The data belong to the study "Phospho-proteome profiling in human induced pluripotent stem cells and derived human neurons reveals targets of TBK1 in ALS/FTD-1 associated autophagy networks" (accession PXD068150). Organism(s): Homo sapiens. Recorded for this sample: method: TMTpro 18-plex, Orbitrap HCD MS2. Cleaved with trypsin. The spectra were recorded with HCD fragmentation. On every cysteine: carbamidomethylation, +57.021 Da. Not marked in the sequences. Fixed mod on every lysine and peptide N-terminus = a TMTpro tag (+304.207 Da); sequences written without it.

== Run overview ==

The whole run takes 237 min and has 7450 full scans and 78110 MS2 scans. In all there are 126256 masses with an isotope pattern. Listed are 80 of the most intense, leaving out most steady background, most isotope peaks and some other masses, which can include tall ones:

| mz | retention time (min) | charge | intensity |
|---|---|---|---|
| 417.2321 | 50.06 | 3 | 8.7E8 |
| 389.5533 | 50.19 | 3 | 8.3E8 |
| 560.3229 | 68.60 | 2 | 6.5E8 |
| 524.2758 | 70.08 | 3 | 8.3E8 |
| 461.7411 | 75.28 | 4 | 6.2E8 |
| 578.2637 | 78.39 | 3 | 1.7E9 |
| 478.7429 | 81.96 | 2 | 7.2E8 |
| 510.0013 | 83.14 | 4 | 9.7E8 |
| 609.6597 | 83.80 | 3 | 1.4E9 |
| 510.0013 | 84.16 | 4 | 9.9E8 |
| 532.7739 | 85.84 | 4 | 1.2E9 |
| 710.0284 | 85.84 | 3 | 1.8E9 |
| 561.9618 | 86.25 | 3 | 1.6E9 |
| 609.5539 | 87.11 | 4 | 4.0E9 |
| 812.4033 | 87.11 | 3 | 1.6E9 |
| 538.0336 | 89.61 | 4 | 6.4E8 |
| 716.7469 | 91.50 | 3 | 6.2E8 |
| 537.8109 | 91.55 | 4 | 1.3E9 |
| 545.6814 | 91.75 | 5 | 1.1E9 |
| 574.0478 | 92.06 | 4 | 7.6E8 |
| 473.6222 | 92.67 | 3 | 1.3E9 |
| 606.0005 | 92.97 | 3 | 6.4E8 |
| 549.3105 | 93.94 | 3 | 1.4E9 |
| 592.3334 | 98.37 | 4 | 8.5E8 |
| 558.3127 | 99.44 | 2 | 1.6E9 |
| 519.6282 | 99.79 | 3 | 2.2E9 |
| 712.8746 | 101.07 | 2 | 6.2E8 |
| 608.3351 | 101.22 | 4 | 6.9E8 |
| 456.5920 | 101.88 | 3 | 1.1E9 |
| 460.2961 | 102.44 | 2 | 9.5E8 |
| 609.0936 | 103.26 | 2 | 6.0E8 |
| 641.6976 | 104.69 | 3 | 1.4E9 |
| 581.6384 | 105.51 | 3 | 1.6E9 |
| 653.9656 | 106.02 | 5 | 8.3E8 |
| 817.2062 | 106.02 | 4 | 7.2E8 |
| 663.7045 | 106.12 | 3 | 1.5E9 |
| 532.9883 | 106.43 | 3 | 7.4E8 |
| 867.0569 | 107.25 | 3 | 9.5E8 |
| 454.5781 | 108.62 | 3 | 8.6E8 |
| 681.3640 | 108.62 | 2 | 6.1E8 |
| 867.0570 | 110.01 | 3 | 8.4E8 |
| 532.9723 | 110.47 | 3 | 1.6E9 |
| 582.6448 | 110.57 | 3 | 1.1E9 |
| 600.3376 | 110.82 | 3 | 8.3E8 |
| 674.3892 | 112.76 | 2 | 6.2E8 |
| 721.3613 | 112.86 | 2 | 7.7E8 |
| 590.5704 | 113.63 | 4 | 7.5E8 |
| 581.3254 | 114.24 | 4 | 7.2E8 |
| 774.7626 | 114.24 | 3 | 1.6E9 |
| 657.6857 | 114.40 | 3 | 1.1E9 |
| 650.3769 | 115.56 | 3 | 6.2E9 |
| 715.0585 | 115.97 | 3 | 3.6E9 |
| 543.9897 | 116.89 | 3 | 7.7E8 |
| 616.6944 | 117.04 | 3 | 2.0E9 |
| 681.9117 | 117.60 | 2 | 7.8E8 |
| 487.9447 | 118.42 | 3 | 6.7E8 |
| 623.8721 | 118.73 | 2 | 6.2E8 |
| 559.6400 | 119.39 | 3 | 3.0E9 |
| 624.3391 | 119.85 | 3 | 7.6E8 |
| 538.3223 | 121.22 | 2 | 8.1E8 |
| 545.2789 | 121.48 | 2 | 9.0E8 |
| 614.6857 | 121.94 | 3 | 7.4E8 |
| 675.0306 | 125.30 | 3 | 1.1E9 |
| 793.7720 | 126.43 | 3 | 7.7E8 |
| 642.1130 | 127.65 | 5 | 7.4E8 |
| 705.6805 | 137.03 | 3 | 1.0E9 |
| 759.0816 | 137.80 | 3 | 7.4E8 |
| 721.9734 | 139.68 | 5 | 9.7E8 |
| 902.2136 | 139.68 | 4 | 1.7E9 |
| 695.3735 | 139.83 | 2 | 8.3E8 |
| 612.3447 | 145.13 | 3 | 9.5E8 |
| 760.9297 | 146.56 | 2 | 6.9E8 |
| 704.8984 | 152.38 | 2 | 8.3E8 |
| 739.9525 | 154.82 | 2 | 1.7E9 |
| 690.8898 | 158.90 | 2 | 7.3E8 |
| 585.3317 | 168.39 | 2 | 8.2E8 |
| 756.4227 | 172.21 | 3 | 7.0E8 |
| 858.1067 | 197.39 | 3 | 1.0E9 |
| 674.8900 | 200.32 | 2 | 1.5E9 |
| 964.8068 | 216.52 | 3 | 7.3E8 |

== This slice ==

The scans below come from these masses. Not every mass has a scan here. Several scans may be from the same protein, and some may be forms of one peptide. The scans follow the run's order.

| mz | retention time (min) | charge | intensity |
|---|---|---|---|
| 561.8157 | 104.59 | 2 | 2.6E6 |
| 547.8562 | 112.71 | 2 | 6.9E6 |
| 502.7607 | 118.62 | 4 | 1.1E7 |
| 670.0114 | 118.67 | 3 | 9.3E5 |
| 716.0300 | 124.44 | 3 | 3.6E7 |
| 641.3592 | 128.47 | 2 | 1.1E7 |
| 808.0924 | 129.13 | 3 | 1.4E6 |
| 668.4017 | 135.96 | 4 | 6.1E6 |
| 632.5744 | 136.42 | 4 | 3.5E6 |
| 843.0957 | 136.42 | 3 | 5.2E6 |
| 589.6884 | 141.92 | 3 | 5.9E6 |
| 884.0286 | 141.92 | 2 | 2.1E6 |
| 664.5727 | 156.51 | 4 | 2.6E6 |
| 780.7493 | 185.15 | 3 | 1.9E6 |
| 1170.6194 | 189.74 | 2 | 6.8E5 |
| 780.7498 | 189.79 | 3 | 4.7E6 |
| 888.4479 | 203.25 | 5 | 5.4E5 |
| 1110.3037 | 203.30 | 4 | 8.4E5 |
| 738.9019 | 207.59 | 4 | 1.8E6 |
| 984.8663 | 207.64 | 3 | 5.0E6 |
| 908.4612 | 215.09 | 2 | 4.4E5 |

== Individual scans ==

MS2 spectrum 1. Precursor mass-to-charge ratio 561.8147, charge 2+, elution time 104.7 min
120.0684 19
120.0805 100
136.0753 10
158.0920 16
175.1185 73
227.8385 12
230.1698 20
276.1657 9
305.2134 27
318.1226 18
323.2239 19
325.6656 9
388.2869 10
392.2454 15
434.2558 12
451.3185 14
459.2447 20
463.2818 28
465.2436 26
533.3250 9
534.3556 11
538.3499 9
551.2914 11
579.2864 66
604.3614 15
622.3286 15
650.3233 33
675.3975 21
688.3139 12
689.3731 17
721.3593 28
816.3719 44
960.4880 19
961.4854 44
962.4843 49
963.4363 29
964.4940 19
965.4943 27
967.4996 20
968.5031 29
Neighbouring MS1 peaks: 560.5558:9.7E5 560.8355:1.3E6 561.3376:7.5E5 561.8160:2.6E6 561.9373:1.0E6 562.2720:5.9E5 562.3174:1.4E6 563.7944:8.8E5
Explained peaks:
175.1185,y1+
689.3731,y6+
434.2558,b1+
533.3250,b2+
604.3614,b3+
675.3975,b4+
158.0920,y1-NH3+
318.1226,y2-NH3+
305.2134,intact tag
What it could be: {"EVAALCR": 0.99}
Source protein: X-ray repair cross-complementing protein 6 (XRCC6, P12956)
Probable second peptide in the scan: CNAAFGANDFHR (3+, m/z 561.94): y3+ 459.2447, b2+ 579.2864, b3+ 650.3233, y5+ 688.3139, b4+ 721.3593, y7+ 816.3719, y8+ 963.4363

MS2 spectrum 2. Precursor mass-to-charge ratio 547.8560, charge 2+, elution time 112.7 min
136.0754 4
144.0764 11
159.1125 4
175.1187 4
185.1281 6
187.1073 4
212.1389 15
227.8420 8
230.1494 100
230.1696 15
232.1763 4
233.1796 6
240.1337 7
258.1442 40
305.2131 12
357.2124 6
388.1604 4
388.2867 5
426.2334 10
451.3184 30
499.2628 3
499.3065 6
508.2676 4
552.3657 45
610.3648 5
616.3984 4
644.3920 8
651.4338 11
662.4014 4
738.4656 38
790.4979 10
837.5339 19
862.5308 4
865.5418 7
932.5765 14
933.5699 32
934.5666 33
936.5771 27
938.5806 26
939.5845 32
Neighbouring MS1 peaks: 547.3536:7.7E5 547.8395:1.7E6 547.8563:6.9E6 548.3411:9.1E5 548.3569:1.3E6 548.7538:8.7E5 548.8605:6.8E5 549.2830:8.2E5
Explained peaks: nothing assigned
What it could be: none found

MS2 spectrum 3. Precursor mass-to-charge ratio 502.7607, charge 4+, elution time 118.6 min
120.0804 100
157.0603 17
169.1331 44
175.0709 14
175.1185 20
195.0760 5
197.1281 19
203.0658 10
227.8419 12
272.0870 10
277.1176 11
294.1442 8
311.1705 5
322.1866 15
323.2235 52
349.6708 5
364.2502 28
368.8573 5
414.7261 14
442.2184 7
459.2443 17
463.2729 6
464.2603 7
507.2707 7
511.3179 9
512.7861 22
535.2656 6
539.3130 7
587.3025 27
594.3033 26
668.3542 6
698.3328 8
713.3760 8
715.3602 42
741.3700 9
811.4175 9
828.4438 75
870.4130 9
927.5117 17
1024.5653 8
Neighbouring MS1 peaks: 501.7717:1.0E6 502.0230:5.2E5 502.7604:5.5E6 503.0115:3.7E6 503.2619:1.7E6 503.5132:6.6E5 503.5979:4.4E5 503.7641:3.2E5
Explained peaks:
175.1185,y1+
322.1866,y2+
459.2443,y3+
587.3025,y4+
715.3602,y5+
828.4438,y6+
414.7261,y6++
927.5117,y7+
464.2603,y7++
1024.5653,y8+
512.7861,y8++
507.2707,b2+
594.3033,b3+
741.3700,b4+
870.4130,b5+
442.2184,y3-NH3+
698.3328,y5-NH3+
349.6708,y5-NH3++
811.4175,y6-NH3+
364.2502,a1+
713.3760,a4+
169.1331,PV-CO internal
175.0709,DS-CO internal
197.1281,PV internal
203.0658,DS internal
277.1176,FE internal
311.1705,NPV internal
120.0804,imm F
What it could be: {"SDSFENPVLQQHFR": 0.99}
Source protein: X-ray repair cross-complementing protein 6 (XRCC6, P12956)

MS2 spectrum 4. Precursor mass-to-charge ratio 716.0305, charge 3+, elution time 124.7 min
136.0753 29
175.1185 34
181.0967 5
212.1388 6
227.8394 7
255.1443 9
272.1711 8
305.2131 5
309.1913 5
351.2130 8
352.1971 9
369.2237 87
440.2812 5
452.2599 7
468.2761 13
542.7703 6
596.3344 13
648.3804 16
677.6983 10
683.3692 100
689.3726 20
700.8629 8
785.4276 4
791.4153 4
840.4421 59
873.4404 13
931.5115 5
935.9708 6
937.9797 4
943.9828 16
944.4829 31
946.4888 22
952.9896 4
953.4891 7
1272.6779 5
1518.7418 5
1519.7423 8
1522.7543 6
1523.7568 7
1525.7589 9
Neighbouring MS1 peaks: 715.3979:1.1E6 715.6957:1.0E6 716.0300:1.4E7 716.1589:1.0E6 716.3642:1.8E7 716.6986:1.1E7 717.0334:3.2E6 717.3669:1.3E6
Explained peaks:
175.1185,y1+
272.1711,y2+
369.2237,y3+
468.2761,b1+
596.3344,b2+
873.4404,b5+
700.8629,b10++
255.1443,y2-NH3+
351.2130,y3-H2O+
352.1971,y3-NH3+
452.2599,y4-H3PO4+
648.3804,y6-H3PO4+
840.4421,b13-H3PO4++
440.2812,a1+
683.3692,precursor-H3PO4+++
136.0753,imm Y
305.2131,intact tag
What it could be: {"YQYGGLNSGRPVT[Phospho]PPR": 0.99}
Source protein: Serine/threonine-protein phosphatase PP1-beta catalytic subunit (PPP1CB, P62140)

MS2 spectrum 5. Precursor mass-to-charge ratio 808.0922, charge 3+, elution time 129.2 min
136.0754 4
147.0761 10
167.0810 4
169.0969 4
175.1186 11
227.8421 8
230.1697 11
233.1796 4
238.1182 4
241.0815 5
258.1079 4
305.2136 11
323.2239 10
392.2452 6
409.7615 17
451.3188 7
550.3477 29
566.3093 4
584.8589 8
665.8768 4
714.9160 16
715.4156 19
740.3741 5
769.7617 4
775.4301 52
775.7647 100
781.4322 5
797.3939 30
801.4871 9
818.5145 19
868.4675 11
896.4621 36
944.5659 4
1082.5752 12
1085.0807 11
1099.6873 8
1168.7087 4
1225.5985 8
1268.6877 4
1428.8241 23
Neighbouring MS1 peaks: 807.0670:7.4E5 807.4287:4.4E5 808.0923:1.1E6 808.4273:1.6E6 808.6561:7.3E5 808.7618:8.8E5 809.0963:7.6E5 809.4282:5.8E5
Explained peaks:
175.1186,y1+
818.5145,y4+
409.7615,y4++
1099.6873,y7+
550.3477,y7++
392.2452,b1+
566.3093,b3+
740.3741,b5+
797.3939,b6+
896.4621,b7+
801.4871,y4-NH3+
1168.7087,y8-H3PO4+
584.8589,y8-H3PO4++
1428.8241,y10-H3PO4+
714.9160,y10-H3PO4++
1225.5985,b10-H3PO4+
868.4675,a7+
775.4301,precursor-H3PO4+++
169.0969,PA internal
136.0754,imm Y
305.2136,intact tag
715.4156,y10-H3PO4++ iso1
775.7647,precursor-H3PO4+++ iso1
What it could be: {"SSSSSGVPYS[Phospho]PAIPNKR": 0.99}
Source protein: Exocyst complex component 7 (EXOC7, Q9UPT5)

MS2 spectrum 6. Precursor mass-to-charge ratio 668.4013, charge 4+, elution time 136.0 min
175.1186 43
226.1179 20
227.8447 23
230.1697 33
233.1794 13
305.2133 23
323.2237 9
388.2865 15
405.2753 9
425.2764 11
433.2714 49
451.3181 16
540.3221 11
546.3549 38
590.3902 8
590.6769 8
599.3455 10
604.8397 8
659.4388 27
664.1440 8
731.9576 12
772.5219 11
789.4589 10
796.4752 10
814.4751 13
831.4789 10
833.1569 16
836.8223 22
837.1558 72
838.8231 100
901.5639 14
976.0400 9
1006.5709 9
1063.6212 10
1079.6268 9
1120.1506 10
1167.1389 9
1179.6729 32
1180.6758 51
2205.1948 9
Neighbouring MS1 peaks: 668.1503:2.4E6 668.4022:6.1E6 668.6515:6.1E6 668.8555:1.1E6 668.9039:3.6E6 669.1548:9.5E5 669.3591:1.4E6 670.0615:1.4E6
Explained peaks:
175.1186,y1+
425.2764,y4++
1079.6268,y6+
540.3221,y6++
604.8397,y7++
590.6769,y9+++
1006.5709,y11++
433.2714,b1+
546.3549,b2+
659.4388,b3+
772.5219,b4+
901.5639,b5+
731.9576,b7++
796.4752,b8++
976.0400,b11++
590.3902,y2-NH3+
405.2753,a1+
664.1440,precursor-NH3++++
305.2133,intact tag
What it could be: {"QIILEKEETEELKR": 0.99}
Source protein: X-ray repair cross-complementing protein 6 (XRCC6, P12956)

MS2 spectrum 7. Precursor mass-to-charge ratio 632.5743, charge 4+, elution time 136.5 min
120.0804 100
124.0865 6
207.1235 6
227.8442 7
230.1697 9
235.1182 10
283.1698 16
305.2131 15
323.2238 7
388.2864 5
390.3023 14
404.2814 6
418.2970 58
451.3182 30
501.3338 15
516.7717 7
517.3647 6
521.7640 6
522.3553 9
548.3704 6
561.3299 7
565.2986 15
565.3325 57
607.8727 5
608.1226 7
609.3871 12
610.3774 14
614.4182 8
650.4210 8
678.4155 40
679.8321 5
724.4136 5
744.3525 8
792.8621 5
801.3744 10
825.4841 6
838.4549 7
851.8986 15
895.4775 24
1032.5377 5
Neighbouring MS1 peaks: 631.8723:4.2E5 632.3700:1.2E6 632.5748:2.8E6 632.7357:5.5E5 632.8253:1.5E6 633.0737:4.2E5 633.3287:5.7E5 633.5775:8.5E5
Explained peaks:
451.3182,y1+
522.3553,y2+
609.3871,y3+
724.4136,y4+
838.4549,y5+
895.4775,y6+
1032.5377,y7+
516.7717,y7++
565.2986,y8++
679.8321,y10++
744.3525,y11++
801.3744,y12++
851.8986,y13++
418.2970,b1+
565.3325,b2+
678.4155,b3+
825.4841,b4+
792.8621,y12-NH3++
501.3338,b2-CH4SO+
614.4182,b3-CH4SO+
390.3023,a1+
650.4210,a3+
207.1235,PH-CO internal
235.1182,PH internal
120.0804,imm F
305.2131,intact tag
What it could be: {"IM[Oxidation]LFTNEDNPHGNDSAK": 0.99}
Source protein: X-ray repair cross-complementing protein 6 (XRCC6, P12956)

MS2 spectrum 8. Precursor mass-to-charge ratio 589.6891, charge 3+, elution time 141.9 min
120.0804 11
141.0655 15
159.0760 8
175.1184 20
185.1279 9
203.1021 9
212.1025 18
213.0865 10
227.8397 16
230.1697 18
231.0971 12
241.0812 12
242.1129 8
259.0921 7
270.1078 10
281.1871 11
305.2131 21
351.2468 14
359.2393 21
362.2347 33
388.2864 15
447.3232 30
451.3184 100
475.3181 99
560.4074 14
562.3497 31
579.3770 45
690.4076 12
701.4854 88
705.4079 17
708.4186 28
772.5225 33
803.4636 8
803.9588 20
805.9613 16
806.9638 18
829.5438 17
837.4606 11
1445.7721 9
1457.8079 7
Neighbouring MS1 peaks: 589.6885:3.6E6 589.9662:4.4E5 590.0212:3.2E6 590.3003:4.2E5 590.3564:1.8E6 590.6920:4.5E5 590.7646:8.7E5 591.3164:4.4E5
Explained peaks:
451.3184,y1+
579.3770,y2+
708.4186,y3+
837.4606,y4+
362.2347,b1+
475.3181,b2+
701.4854,b4+
772.5225,b5+
829.5438,b6+
562.3497,y2-NH3+
690.4076,y3-H2O+
447.3232,a2+
560.4074,a3+
141.0655,GT-H2O internal
159.0760,GT internal
185.1279,LA internal
203.1021,TE-CO internal
213.0865,TE-H2O internal
231.0971,TE internal
241.0812,EE-H2O internal
259.0921,EE internal
305.2131,intact tag
What it could be: {"GIILAGTEEQK": 0.99}
Source protein: Complex I assembly factor ACAD9, mitochondrial (ACAD9, Q9H845)

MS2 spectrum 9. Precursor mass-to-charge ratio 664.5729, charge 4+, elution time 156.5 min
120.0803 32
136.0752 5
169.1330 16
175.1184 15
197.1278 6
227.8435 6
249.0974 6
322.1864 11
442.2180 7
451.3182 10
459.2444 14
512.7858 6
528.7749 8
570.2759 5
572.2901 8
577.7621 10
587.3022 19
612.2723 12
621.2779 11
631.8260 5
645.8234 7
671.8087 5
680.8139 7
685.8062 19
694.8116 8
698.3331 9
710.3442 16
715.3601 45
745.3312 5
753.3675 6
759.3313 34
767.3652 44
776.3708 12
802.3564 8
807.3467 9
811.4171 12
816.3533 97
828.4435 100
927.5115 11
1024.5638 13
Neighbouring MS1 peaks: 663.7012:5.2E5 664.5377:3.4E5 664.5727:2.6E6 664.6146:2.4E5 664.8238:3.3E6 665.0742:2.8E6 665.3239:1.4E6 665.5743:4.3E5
Compared with scan 3, the neutral mass is about 647.25 Da heavier. Shared peaks include that scan's y2+, y3+, y4+, y5+, y6+, y7+, y8+ and y8++.
Explained peaks:
175.1184,y1+
322.1864,y2+
459.2444,y3+
587.3022,y4+
715.3601,y5+
828.4435,y6+
927.5115,y7+
1024.5638,y8+
512.7858,y8++
577.7621,b6++
621.2779,b7++
694.8116,b8++
759.3313,b9++
816.3533,b10++
442.2180,y3-NH3+
570.2759,y4-NH3+
698.3331,y5-NH3+
811.4171,y6-NH3+
528.7749,b6-H3PO4++
572.2901,b7-H3PO4++
612.2723,b7-H2O++
645.8234,b8-H3PO4++
685.8062,b8-H2O++
710.3442,b9-H3PO4++
767.3652,b10-H3PO4++
807.3467,b10-H2O++
169.1330,PV-CO internal
197.1278,PV internal
120.0803,imm F
136.0752,imm Y
What it could be: {"FTYRS[Phospho]DSFENPVLQQHFR": 0.60, "FT[Phospho]YRSDSFENPVLQQHFR": 0.40}
Too few site-determining ions to place the modification firmly.
Source protein: X-ray repair cross-complementing protein 6 (XRCC6, P12956)

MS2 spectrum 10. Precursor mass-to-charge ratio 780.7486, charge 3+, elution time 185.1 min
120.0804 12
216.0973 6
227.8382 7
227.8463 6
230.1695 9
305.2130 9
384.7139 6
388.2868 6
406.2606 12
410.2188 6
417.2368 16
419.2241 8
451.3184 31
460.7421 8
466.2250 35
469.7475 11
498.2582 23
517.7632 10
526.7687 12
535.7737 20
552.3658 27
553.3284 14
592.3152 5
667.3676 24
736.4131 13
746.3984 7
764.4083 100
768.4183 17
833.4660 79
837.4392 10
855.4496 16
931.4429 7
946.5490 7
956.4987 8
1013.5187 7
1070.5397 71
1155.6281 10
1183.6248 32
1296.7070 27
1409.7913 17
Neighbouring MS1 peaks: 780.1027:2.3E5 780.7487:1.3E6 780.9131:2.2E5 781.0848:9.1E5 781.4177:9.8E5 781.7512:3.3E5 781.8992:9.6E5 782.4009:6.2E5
Explained peaks:
451.3184,y1+
552.3658,y2+
931.4429,y5+
466.2250,y5++
837.4392,y13++
406.2606,b1+
553.3284,b2+
667.3676,b3+
768.4183,b4+
855.4496,b5+
956.4987,b6+
1013.5187,b7+
1070.5397,b8+
1183.6248,b9+
1296.7070,b10+
1409.7913,b11+
736.4131,y4-H3PO4+
833.4660,y5-H3PO4+
417.2368,y5-H3PO4++
946.5490,y6-H3PO4+
1155.6281,a9+
216.0973,NT internal
120.0804,imm F
305.2130,intact tag
What it could be: {"TFNTSTGGLLLPS[Phospho]DTK": 0.99}
Source protein: X-ray repair cross-complementing protein 6 (XRCC6, P12956)

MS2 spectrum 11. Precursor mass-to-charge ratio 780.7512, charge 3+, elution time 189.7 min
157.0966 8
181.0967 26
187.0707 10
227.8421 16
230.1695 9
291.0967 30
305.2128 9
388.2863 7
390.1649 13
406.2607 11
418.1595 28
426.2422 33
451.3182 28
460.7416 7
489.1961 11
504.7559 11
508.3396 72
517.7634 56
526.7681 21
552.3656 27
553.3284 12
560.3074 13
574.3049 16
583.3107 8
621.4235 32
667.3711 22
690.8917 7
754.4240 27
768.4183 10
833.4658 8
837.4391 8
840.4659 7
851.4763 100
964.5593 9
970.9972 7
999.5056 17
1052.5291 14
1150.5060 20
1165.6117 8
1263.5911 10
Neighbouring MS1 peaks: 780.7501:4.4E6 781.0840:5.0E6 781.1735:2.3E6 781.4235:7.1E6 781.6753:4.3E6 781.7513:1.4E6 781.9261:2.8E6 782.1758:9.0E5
The same precursor as scan 10, but 5 min later. A modification may sit on another residue here, which would move the fragments between the two sites. Shared peaks include scan 10's b1+, b2+, b3+, b4+, y1+, y2+ and y13++.
Explained peaks:
451.3182,y1+
552.3656,y2+
754.4240,y4+
851.4763,y5+
426.2422,y5++
964.5593,y6+
837.4391,y13++
406.2607,b1+
553.3284,b2+
667.3711,b3+
768.4183,b4+
1150.5060,b8+
1263.5911,b9+
833.4658,y5-H2O+
1052.5291,b8-H3PO4+
1165.6117,b9-H3PO4+
305.2128,intact tag
What it could be: {"TFNTS[Phospho]TGGLLLPSDTK": 0.75, "TFNTST[Phospho]GGLLLPSDTK": 0.20}
Too few site-determining ions to place the modification firmly.
Source protein: X-ray repair cross-complementing protein 6 (XRCC6, P12956)

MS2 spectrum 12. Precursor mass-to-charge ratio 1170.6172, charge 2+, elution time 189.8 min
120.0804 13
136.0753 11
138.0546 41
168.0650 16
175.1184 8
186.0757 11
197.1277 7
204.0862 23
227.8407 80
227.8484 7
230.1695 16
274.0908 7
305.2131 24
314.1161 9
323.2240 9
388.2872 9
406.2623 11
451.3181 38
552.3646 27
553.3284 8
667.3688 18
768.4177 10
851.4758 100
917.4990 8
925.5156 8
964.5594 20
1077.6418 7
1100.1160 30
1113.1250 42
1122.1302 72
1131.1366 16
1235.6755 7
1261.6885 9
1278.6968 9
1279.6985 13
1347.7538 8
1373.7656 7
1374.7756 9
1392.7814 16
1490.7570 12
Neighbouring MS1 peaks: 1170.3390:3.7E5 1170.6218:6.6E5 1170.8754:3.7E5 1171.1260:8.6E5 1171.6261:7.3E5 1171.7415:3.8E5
Same neutral mass as scan 10, at another charge, but 5 min later. A modification may sit on another residue here, which would move the fragments between the two sites. Shared peaks include that scan's b1+, b2+, b3+, b4+, y1+ and y2+.
Explained peaks:
451.3181,y1+
552.3646,y2+
851.4758,y5+
964.5594,y6+
1077.6418,y7+
406.2623,b1+
553.3284,b2+
667.3688,b3+
768.4177,b4+
1278.6968,b10-H3PO4+
120.0804,imm F
305.2131,intact tag
1279.6985,b10-H3PO4+ iso1
What it could be: {"TFNTS[Phospho]TGGLLLPSDTK": 0.80, "TFNTST[Phospho]GGLLLPSDTK": 0.15}
Too few site-determining ions to place the modification firmly.
Source protein: X-ray repair cross-complementing protein 6 (XRCC6, P12956)

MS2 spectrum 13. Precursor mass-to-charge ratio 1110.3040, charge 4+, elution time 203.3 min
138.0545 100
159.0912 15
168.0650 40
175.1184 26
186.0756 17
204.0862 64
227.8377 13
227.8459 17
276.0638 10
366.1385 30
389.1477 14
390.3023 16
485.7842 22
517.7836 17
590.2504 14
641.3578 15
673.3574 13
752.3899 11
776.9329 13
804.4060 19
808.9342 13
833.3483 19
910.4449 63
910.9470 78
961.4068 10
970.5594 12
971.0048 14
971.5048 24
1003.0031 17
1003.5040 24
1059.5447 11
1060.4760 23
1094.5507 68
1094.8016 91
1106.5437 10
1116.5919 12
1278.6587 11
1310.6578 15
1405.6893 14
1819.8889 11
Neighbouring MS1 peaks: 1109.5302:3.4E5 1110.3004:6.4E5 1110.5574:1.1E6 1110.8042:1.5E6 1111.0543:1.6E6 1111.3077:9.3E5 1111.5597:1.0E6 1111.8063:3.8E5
Explained peaks:
175.1184,y1+
590.2504,y5+
833.3483,y7+
961.4068,y8+
1060.4760,y9+
804.4060,y11++
1819.8889,y13+
910.4449,y13++
517.7836,b6++
673.3574,b9++
752.3899,b11++
808.9342,b12++
1003.0031,b15++
1059.5447,b16++
970.5594,b6-CH4SO+
1116.5919,b7-NH3+
390.3023,a1+
389.1477,LCD internal
159.0912,imm W
910.9470,y13++ iso1
1003.5040,b15++ iso1
What it could be: {"IM[Oxidation]RPTDVPDTGLLCDLLWSDPDKDVQGWGENDR": 0.90}
Source protein: Serine/threonine-protein phosphatase PP1-beta catalytic subunit (PPP1CB, P62140)

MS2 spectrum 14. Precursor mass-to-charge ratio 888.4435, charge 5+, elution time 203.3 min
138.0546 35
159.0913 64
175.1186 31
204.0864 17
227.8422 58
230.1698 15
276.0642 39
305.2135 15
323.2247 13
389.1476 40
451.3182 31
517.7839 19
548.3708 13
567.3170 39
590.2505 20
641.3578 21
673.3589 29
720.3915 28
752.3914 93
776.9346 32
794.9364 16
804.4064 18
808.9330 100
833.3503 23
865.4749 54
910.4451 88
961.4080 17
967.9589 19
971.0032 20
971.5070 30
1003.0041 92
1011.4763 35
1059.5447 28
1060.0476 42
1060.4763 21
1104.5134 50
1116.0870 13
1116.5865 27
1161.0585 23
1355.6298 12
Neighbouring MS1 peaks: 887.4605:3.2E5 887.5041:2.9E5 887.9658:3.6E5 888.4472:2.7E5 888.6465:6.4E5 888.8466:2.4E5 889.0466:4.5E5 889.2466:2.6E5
Same neutral mass as scan 13, at another charge and at about the same time. Recurring here: scan 13's b16++, y1+, y5+, y7+, y8+, y9+, y11++ and y13++.
Explained peaks:
175.1186,y1+
590.2505,y5+
833.3503,y7+
961.4080,y8+
1060.4763,y9+
804.4064,y11++
910.4451,y13++
967.9589,y14++
1011.4763,y15++
1104.5134,y16++
1161.0585,y17++
517.7839,b6++
567.3170,b7++
673.3589,b9++
752.3914,b11++
808.9330,b12++
865.4749,b13++
1003.0041,b15++
1059.5447,b16++
1116.0870,b17++
276.0642,CD internal
389.1476,LCD internal
159.0913,imm W
305.2135,intact tag
1060.0476,b16++ iso1
1116.5865,b17++ iso1
What it could be: {"IM[Oxidation]RPTDVPDTGLLCDLLWSDPDKDVQGWGENDR": 0.99}
Source protein: Serine/threonine-protein phosphatase PP1-beta catalytic subunit (PPP1CB, P62140)

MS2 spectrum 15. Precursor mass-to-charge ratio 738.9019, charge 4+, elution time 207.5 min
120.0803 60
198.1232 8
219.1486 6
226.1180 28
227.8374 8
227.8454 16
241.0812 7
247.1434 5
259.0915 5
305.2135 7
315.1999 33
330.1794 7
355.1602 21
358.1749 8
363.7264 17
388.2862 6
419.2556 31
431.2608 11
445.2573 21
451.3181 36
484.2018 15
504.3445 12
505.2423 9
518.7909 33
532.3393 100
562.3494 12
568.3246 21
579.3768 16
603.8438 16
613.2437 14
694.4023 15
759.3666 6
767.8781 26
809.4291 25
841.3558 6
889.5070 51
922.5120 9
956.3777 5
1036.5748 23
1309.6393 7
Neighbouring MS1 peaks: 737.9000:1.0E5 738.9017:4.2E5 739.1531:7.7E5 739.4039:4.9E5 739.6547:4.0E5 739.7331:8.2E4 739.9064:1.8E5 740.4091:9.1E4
Explained peaks:
451.3181,y1+
579.3768,y2+
694.4023,y3+
809.4291,y4+
922.5120,y5+
1309.6393,y8+
767.8781,y10++
419.2556,b1+
532.3393,b2+
889.5070,b5+
1036.5748,b6+
562.3494,y2-NH3+
759.3666,y10-NH3++
504.3445,a2+
198.1232,PQ-CO internal
219.1486,FV-CO internal
226.1180,PQ internal
241.0812,EE-H2O internal
247.1434,FV internal
259.0915,EE internal
355.1602,PQE internal
358.1749,PPY internal
431.2608,FVAL internal
484.2018,PQEE internal
505.2423,PPYF internal
613.2437,PQEEE internal
120.0803,imm F
305.2135,intact tag
What it could be: {"NIPPYFVALVPQEEELDDQK": 0.99}
Source protein: X-ray repair cross-complementing protein 6 (XRCC6, P12956)

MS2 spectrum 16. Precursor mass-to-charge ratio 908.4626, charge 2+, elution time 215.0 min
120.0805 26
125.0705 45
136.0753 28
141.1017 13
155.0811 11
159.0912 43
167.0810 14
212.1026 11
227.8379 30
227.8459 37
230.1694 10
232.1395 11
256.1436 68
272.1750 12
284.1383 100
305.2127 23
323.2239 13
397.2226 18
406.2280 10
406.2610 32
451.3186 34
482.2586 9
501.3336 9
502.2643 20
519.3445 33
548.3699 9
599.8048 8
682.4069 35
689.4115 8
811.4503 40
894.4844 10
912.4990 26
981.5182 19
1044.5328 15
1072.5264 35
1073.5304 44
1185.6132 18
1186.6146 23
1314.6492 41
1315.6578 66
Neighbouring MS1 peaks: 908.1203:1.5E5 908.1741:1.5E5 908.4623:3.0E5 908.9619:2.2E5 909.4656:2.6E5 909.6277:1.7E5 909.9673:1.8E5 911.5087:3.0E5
Explained peaks:
502.2643,y4+
406.2610,b1+
519.3445,b2+
682.4069,b3+
811.4503,b4+
912.4990,b5+
1072.5264,b6+
1185.6132,b7+
1314.6492,b8+
501.3336,b2-H2O+
894.4844,b5-H2O+
1044.5328,a6+
397.2226,PWL internal
136.0753,imm Y
159.0912,imm W
305.2127,intact tag
1073.5304,b6+ iso1
1186.6146,b7+ iso1
What it could be: {"TLYETCIEPWLS": 0.99}
Source protein: Lysosomal thioesterase PPT2 (PPT2, Q9UMR5)

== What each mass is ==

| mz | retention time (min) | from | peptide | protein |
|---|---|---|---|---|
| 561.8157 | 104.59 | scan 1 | EVAALCR | XRCC6 |
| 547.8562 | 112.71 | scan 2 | not assigned | - |
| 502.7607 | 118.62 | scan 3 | SDSFENPVLQQHFR | XRCC6 |
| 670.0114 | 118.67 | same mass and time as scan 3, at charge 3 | SDSFENPVLQQHFR | XRCC6 |
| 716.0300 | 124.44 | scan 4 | YQYGGLNSGRPVT[Phospho]PPR | PPP1CB |
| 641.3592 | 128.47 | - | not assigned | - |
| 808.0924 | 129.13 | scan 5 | SSSSSGVPYS[Phospho]PAIPNKR | EXOC7 |
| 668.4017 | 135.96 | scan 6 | QIILEKEETEELKR | XRCC6 |
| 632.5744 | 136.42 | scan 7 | IM[Oxidation]LFTNEDNPHGNDSAK | XRCC6 |
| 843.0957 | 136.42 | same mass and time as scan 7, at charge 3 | IM[Oxidation]LFTNEDNPHGNDSAK | XRCC6 |
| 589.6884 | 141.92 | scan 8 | GIILAGTEEQK | ACAD9 |
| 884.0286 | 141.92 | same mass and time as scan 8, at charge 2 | GIILAGTEEQK | ACAD9 |
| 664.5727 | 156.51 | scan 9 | FTYRS[Phospho]DSFENPVLQQHFR (site uncertain) | XRCC6 |
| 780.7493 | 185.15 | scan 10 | TFNTSTGGLLLPS[Phospho]DTK | XRCC6 |
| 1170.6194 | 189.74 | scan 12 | TFNTS[Phospho]TGGLLLPSDTK (site uncertain) | XRCC6 |
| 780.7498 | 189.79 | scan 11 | TFNTS[Phospho]TGGLLLPSDTK (site uncertain) | XRCC6 |
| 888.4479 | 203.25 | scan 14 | IM[Oxidation]RPTDVPDTGLLCDLLWSDPDKDVQGWGENDR | PPP1CB |
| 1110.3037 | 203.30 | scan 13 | IM[Oxidation]RPTDVPDTGLLCDLLWSDPDKDVQGWGENDR | PPP1CB |
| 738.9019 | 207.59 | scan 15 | NIPPYFVALVPQEEELDDQK | XRCC6 |
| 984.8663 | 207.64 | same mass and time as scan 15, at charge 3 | NIPPYFVALVPQEEELDDQK | XRCC6 |
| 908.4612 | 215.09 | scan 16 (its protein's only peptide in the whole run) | TLYETCIEPWLS | PPT2 (rests on one peptide) |

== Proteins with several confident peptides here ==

- Scans 1, 3, 6, 7, 9, 10, 11, 12 and 15: 7 peptides of X-ray repair cross-complementing protein 6 (XRCC6, P12956). These scans cover residues 166-182, 302-317, 326-339, 393-399, 405-424 and 471-488 of its 609 residues.
- Scans 4, 13 and 14: 2 peptides of Serine/threonine-protein phosphatase PP1-beta catalytic subunit (PPP1CB, P62140). These scans cover residues 188-220 and 304-319 of its 327 residues.